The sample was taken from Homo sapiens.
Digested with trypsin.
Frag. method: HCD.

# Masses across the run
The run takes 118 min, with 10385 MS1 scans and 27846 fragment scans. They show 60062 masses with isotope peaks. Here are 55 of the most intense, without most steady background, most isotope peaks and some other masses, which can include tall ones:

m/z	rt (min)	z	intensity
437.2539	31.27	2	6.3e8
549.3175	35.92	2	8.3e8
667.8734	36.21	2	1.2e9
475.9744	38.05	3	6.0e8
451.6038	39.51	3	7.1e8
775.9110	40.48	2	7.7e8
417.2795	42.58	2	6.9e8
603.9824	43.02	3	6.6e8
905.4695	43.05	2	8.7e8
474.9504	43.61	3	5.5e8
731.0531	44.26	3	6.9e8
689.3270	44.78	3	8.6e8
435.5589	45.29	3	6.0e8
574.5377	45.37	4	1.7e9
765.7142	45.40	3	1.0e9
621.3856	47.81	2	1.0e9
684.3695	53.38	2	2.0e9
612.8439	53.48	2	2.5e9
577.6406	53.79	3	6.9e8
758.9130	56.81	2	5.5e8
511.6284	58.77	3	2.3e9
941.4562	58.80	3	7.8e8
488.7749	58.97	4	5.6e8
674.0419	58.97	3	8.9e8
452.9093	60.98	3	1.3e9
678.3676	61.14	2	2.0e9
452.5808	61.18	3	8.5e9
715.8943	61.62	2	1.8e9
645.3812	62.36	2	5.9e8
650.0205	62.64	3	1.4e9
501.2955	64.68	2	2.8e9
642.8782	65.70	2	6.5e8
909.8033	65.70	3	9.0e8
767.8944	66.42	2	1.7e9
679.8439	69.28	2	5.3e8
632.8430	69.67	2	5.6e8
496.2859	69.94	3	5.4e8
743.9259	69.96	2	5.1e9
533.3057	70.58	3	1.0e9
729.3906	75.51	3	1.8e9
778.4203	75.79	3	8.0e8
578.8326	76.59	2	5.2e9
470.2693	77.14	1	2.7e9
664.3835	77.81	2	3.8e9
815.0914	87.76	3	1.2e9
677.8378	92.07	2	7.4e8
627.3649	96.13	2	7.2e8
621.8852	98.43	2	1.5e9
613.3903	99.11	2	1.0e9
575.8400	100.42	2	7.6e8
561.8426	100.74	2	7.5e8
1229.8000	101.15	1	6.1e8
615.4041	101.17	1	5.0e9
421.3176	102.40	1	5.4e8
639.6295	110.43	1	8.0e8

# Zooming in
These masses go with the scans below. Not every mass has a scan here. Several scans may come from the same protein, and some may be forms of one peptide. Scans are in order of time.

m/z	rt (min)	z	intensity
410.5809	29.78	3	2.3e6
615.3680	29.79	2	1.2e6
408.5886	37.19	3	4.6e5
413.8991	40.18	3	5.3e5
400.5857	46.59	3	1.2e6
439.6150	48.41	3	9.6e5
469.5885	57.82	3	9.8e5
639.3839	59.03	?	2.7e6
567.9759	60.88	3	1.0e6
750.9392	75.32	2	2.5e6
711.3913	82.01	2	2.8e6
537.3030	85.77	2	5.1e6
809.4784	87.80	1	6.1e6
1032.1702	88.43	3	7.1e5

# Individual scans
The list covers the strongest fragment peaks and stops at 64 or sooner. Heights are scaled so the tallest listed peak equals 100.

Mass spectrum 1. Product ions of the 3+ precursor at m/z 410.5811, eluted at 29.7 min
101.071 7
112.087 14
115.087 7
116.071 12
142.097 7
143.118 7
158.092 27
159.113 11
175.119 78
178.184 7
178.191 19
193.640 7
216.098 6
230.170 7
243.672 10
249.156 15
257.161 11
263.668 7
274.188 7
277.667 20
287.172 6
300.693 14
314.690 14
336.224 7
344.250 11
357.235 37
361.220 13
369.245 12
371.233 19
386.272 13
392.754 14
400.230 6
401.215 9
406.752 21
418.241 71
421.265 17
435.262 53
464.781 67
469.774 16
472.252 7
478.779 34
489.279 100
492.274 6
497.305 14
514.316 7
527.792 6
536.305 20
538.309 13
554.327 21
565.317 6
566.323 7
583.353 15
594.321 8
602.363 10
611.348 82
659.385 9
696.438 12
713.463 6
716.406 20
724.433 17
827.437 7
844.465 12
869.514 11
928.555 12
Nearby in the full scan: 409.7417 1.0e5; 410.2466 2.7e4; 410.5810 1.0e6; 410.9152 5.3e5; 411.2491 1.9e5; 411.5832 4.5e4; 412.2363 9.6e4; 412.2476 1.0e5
Top hit: [+229.1629]-RQGGLAGSVR - high
Matched peaks: imm(Q) 101.07 | imm(R-NH3) 112.09 | y1-NH3 158.09 | y1 175.12 | b1++ 193.64 | internal AGS 216.10 | whole tag 230.17 | b2-NH3++ 249.16 | y2-NH3 257.16 | y2 274.19 | b3-NH3++ 277.67 | b4++ 314.69 | y3 361.22 | b5++ 371.23 | b1 386.27 | y4-H2O 400.23 | y4-NH3 401.22 | b6++ 406.75 | y4 418.24 | b7++ 435.26 | b8-H2O++ 469.77 | y5-NH3 472.25 | b8++ 478.78 | y5 489.28 | b2-NH3 497.31 | b3-NH3 554.33 | y6 602.36 | b4-NH3 611.35 | y7 659.39 | y8 716.41 | b5-NH3 724.43 | y9-NH3 827.44 | y9 844.47 | b7 869.51

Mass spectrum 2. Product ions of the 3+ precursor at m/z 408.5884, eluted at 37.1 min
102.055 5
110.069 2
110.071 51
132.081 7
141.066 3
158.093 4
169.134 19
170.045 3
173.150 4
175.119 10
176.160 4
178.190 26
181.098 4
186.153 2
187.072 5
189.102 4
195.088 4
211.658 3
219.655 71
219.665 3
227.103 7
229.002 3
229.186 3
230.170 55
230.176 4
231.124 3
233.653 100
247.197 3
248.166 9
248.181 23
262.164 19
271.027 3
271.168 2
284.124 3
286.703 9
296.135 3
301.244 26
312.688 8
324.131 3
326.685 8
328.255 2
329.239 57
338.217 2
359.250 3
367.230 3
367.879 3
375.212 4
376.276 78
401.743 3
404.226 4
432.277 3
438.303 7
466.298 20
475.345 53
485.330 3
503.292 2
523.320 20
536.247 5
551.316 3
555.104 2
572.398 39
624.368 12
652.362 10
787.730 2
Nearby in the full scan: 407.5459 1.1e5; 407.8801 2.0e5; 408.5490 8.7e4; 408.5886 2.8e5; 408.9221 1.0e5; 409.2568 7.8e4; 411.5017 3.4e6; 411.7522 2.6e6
Top hit: [+229.1629]-VHGEPVK[+229.1629] - high
Matched peaks: imm(E) 102.06 | imm(H) 110.07 | internal GE 187.07 | internal HG 195.09 | internal EP 227.10 | whole tag 230.17 | b2++ 233.65 | b3++ 262.16 | internal GEP 284.12 | y3++ 286.70 | a1 301.24 | internal HGE 324.13 | b4++ 326.69 | b1 329.24 | y1-NH3 359.25 | b5++ 375.21 | y1 376.28 | a2 438.30 | b2 466.30 | y2 475.35 | b3 523.32 | y3 572.40 | a4 624.37 | b4 652.36

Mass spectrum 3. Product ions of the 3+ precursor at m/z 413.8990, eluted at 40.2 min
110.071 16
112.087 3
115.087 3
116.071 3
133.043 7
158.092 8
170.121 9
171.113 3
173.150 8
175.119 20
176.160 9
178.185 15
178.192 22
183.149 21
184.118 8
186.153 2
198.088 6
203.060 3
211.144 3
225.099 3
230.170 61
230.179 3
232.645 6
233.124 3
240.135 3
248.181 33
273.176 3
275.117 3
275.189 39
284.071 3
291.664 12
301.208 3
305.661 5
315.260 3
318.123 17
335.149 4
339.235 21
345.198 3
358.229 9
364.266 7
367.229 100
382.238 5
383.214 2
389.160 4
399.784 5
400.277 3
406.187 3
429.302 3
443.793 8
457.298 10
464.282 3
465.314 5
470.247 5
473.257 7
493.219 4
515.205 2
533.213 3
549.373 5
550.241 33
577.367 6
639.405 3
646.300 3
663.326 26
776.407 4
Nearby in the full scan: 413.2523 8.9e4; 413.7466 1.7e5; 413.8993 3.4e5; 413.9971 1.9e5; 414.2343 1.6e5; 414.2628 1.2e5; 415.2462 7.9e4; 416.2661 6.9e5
Top hit: [+229.1629]-HPLLGSAC[+57.0215]R - high
Matched peaks: imm(H) 110.07 | imm(R-NH3) 112.09 | imm(C(cam)) 133.04 | y1-NH3 158.09 | internal LG 171.11 | y1 175.12 | internal PL-CO 183.15 | b1++ 184.12 | internal PL 211.14 | whole tag 230.17 | b2++ 232.65 | y2-NH3 318.12 | y2 335.15 | a1 339.24 | b1 367.23 | y3-NH3 389.16 | y3 406.19 | b2 464.28 | y4 493.22 | y5-NH3 533.21 | a3 549.37 | y5 550.24 | b3 577.37 | y6-NH3 646.30 | y6 663.33 | y7 776.41

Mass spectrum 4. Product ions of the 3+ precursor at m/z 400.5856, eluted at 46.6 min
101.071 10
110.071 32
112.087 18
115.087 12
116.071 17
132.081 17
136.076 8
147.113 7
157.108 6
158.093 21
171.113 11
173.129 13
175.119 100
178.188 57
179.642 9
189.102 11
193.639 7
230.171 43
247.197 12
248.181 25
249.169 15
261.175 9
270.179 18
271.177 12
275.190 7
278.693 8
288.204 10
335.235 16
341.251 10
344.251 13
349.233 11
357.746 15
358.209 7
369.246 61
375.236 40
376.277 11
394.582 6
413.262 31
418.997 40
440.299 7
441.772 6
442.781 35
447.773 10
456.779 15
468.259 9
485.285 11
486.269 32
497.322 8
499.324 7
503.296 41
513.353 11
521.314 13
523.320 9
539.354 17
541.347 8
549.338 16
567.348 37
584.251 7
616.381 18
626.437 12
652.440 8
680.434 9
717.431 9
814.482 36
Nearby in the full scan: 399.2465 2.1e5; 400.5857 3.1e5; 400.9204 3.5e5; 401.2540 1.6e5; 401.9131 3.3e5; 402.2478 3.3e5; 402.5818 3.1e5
Top hit: [+229.1629]-RPTLQSLR - high
Matched peaks: imm(Q) 101.07 | imm(R-NH3) 112.09 | y1-H2O 157.11 | y1-NH3 158.09 | y1 175.12 | b1++ 193.64 | whole tag 230.17 | y2-NH3 271.18 | y2 288.20 | b4++ 349.23 | y3-NH3 358.21 | y3 375.24 | precursor-H2O+++ 394.58 | b5++ 413.26 | b6-H2O++ 447.77 | b6++ 456.78 | y4-H2O 485.29 | y4-NH3 486.27 | y4 503.30 | b3-NH3 567.35 | y5 616.38 | b4-NH3 680.43 | y6 717.43 | y7 814.48

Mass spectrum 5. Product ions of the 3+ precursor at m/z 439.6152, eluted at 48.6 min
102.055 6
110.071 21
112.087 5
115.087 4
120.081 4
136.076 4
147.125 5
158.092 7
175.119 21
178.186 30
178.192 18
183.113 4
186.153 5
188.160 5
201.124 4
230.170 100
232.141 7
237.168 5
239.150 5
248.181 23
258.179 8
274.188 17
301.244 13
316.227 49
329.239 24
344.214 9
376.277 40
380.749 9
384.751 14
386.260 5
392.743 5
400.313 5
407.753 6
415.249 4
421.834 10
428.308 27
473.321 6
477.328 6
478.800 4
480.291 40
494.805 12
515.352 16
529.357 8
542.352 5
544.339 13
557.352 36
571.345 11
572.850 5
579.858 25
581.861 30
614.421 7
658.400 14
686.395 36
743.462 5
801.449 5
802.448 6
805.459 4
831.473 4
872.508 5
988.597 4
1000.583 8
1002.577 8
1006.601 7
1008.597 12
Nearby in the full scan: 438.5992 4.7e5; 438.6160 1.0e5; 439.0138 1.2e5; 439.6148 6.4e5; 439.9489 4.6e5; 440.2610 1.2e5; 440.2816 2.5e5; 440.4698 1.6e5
Top hit: [+229.1629]-VVEEVRK[+229.1629] - high
Matched peaks: imm(E) 102.06 | imm(R-NH3) 112.09 | whole tag 230.17 | y2-NH3++ 258.18 | a1 301.24 | y3++ 316.23 | b1 329.24 | y1 376.28 | y4++ 380.75 | a2 400.31 | b2 428.31 | y6++ 494.81 | y2-NH3 515.35 | a3 529.36 | b3 557.35 | y3-NH3 614.42 | a4 658.40 | b4 686.40 | y4-NH3 743.46 | y5-NH3 872.51 | y6 988.60

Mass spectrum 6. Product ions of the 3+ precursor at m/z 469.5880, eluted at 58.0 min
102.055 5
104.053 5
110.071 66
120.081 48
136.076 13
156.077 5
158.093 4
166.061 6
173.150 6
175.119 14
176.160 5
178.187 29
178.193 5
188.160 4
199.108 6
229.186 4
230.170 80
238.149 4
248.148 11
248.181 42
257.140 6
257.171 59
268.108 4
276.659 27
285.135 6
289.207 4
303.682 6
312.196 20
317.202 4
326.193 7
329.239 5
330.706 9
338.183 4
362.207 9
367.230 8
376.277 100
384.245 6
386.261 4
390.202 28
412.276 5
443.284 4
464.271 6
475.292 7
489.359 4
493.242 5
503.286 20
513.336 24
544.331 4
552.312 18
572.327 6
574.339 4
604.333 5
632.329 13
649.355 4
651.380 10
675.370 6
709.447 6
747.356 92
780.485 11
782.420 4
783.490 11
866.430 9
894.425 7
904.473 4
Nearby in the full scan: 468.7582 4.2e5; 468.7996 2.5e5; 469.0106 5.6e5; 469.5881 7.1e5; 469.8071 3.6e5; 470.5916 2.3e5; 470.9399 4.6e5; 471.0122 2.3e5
Top hit: [+229.1629]-C[+57.0215]IEDFHK[+229.1629] - high
Matched peaks: imm(E) 102.06 | imm(H) 110.07 | imm(F) 120.08 | whole tag 230.17 | internal FH-CO 257.14 | y2++ 257.17 | internal FH 285.14 | y3++ 330.71 | a1 362.21 | y1 376.28 | b1 390.20 | a2 475.29 | b2 503.29 | y2 513.34 | a3 604.33 | b3 632.33 | b4 747.36 | a5 866.43 | b5 894.43 | y5 904.47

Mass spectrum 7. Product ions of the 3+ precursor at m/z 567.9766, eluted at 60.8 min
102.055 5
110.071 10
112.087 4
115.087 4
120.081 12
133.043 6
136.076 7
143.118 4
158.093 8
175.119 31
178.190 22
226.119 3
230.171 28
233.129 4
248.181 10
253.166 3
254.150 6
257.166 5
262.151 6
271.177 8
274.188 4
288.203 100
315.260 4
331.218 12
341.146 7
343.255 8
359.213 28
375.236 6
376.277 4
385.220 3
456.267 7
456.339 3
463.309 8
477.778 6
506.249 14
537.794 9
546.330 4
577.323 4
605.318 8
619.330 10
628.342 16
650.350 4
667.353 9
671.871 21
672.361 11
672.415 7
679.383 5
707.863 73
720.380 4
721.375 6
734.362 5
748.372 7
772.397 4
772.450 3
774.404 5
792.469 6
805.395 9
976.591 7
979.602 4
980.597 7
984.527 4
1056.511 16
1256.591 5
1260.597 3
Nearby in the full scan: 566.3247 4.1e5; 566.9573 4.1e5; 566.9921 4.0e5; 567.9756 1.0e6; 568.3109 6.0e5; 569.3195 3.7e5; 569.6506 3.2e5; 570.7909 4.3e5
Top hit: [+229.1629]-EPYEGLRPQDLR - high
Matched peaks: imm(E) 102.06 | imm(R-NH3) 112.09 | imm(Y) 136.08 | y1-NH3 158.09 | y1 175.12 | internal PQ 226.12 | whole tag 230.17 | y2-NH3 271.18 | y2 288.20 | a1 331.22 | internal PQD 341.15 | b1 359.21 | y3-H2O 385.22 | b2 456.27 | y8++ 477.78 | b7++ 537.79 | b3 619.33 | y5 628.34 | b9++ 650.35 | y11++ 672.36 | b10++ 707.86 | a4 720.38 | b4 748.37 | b5 805.40

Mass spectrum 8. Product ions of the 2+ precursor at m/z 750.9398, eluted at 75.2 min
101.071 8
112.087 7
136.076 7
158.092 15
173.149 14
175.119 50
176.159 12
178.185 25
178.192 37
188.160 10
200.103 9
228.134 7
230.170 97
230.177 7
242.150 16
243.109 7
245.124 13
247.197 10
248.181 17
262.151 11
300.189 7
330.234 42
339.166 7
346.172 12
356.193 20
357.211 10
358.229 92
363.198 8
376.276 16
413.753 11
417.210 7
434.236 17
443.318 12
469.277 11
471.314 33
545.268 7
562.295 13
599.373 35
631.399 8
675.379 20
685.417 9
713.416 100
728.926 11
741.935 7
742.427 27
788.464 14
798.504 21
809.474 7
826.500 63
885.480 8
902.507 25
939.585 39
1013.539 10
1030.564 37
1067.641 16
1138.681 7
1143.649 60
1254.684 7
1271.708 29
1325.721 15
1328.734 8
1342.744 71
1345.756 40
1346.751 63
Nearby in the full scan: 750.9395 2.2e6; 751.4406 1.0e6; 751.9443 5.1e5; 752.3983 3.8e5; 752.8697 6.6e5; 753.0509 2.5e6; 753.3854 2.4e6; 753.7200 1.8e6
Top hit: [+229.1629]-QLQNIIQATSR - high
Matched peaks: imm(Q) 101.07 | imm(R-NH3) 112.09 | y1-NH3 158.09 | y1 175.12 | internal QA 200.10 | internal NI 228.13 | whole tag 230.17 | internal LQ 242.15 | internal QN 243.11 | y2-NH3 245.12 | y2 262.15 | a1 330.23 | y3-NH3 346.17 | internal LQN 356.19 | b1 358.23 | y3 363.20 | y4-NH3 417.21 | y4 434.24 | a2 443.32 | internal LQNI 469.28 | b2 471.31 | y5-NH3 545.27 | y5 562.30 | b3 599.37 | y6 675.38 | a4 685.42 | b4 713.42 | precursor-H2O++ 741.94 | precursor-NH3++ 742.43 | y7 788.46 | a5 798.50 | b5-NH3 809.47 | b5 826.50 | y8-NH3 885.48 | y8 902.51 | b6 939.59 | y9-NH3 1013.54 | y9 1030.56 | b7 1067.64 | b8 1138.68 | y10 1143.65

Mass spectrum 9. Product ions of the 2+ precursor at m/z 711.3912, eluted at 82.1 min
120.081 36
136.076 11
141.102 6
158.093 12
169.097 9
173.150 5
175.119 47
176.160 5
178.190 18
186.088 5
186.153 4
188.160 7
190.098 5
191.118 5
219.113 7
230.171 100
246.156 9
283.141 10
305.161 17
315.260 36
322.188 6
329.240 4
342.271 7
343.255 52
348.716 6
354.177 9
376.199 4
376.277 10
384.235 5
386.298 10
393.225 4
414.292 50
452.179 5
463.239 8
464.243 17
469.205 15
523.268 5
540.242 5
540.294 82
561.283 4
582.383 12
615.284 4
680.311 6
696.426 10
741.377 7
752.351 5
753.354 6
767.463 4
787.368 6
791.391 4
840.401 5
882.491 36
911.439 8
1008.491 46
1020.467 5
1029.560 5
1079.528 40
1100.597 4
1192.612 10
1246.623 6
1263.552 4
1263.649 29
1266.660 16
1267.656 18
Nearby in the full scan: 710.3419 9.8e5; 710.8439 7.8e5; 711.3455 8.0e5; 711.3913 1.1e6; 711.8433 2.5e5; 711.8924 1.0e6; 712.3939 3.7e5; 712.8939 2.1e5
Top hit: [+229.1629]-IAPANADFAFR - high
Matched peaks: imm(F) 120.08 | internal AP-CO 141.10 | y1-NH3 158.09 | internal AP 169.10 | y1 175.12 | internal AN 186.09 | internal FA-CO 191.12 | internal FA 219.11 | whole tag 230.17 | internal PAN 283.14 | y2-NH3 305.16 | a1 315.26 | y2 322.19 | b1 343.26 | internal APAN 354.18 | y3-NH3 376.20 | a2 386.30 | y3 393.23 | b2 414.29 | internal PANAD 469.21 | y4-NH3 523.27 | y4 540.29 | b4 582.38 | b5 696.43 | b6 767.46 | y7 840.40 | b7 882.49 | y8 911.44 | y9 1008.49 | b8 1029.56 | y10 1079.53 | b9 1100.60

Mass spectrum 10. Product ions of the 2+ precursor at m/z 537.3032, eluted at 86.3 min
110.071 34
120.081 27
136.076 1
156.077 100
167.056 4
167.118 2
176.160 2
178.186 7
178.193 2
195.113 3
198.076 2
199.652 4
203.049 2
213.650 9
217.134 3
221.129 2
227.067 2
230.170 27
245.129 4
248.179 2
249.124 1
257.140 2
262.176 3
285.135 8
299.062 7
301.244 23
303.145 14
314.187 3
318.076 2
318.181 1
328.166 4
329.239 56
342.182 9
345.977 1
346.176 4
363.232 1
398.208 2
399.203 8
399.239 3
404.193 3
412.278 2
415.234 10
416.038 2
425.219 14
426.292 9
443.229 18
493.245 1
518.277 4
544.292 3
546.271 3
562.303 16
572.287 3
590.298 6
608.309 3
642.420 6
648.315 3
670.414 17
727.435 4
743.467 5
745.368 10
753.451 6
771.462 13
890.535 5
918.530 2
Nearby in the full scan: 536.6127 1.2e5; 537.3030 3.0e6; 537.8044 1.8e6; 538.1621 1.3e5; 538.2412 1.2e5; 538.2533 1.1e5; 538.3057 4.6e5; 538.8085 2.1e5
Top hit: [+229.1629]-VPPFTFH - fairly high
Matched peaks: imm(H) 110.07 | imm(F) 120.08 | y1 156.08 | internal PP-CO 167.12 | internal PP 195.11 | internal PF-CO 217.13 | internal FT-CO 221.13 | whole tag 230.17 | internal PF 245.13 | internal FT 249.12 | y2-H2O 285.14 | a1 301.24 | y2 303.15 | internal PFT-H2O 328.17 | b1 329.24 | internal PPF 342.18 | internal PFT 346.18 | y3 404.19 | b2 426.29 | internal PPFT 443.23 | internal PFTF 493.25 | internal PPFTF 590.30 | a4 642.42 | y5 648.32 | b4 670.41 | a5 743.47 | y6 745.37 | b5-H2O 753.45 | b5 771.46 | a6 890.54 | b6 918.53

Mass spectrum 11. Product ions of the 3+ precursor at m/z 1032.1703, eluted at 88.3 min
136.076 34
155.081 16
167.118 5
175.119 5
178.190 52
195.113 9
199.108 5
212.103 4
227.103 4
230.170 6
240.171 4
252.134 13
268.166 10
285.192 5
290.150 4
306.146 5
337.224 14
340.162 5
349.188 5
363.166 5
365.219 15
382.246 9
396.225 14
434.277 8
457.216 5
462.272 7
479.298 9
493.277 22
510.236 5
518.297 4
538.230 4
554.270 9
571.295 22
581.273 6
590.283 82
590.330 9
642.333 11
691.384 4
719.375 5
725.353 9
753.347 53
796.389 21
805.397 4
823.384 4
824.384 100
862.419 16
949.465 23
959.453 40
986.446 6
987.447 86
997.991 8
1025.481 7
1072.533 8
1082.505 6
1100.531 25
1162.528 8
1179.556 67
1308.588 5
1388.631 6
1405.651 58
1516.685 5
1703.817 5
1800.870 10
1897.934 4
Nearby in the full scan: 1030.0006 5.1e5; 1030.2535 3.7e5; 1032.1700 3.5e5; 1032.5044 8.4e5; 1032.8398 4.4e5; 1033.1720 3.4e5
Top hit: [+229.1629]-GGMDYAYIPPPGLQPEPGYGYAPNQGR - high
Matched peaks: imm(Y) 136.08 | internal PG 155.08 | internal PP-CO 167.12 | y1 175.12 | internal PP 195.11 | internal PE-CO 199.11 | internal PN 212.10 | internal PE 227.10 | whole tag 230.17 | internal PPG 252.13 | internal PGL 268.17 | internal PNQ 340.16 | internal PPPG 349.19 | internal PPGL 365.22 | internal PGLQ 396.23 | y4-NH3 457.22 | internal PPPGL 462.27 | internal PPGLQ 493.28 | internal PGYGY 538.23 | y5-NH3 554.27 | y5 571.30 | b4 590.28 | internal PPPGLQ 590.33 | y6 642.33 | a5 725.35 | b5 753.35 | a6 796.39 | y7 805.40 | b6 824.38 | y8 862.42 | y18++ 949.47 | a7 959.45 | b7 987.45 | y19++ 997.99 | y9 1025.48 | a8 1072.53 | y10 1082.51 | b8 1100.53 | y11-NH3 1162.53 | y11 1179.56 | y12 1308.59 | y13-NH3 1388.63 | y13 1405.65 | y14-NH3 1516.69 | y16 1703.82 | y17 1800.87 | y18 1897.93

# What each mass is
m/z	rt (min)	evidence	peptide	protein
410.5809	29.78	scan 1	[+229.1629]-RQGGLAGSVR	CAVIN3
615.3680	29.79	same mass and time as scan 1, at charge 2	[+229.1629]-RQGGLAGSVR	CAVIN3
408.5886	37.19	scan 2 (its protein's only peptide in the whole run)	[+229.1629]-VHGEPVK[+229.1629]	SUN1 (rests on one peptide)
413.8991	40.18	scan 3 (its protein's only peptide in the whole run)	[+229.1629]-HPLLGSAC[+57.0215]R	PLIN5 (rests on one peptide)
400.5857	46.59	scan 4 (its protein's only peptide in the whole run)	[+229.1629]-RPTLQSLR	ARHGAP27 (rests on one peptide)
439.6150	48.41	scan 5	[+229.1629]-VVEEVRK[+229.1629]	ALDH1L1
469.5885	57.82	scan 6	[+229.1629]-C[+57.0215]IEDFHK[+229.1629]	LPP
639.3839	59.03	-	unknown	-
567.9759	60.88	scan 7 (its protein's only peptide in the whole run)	[+229.1629]-EPYEGLRPQDLR	ANKIB1 (rests on one peptide)
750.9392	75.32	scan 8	[+229.1629]-QLQNIIQATSR	DSP
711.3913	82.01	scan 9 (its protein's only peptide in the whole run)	[+229.1629]-IAPANADFAFR	SERPINA4 (rests on one peptide)
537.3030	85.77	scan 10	[+229.1629]-VPPFTFH	CAVIN1
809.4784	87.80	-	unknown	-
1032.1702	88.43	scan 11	[+229.1629]-GGMDYAYIPPPGLQPEPGYGYAPNQGR	LPP

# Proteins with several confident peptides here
- Scans 6 and 11: 2 peptides of Lipoma-preferred partner (LPP, Q93052). These scans cover residues 269-295 and 524-530 of its 612 residues.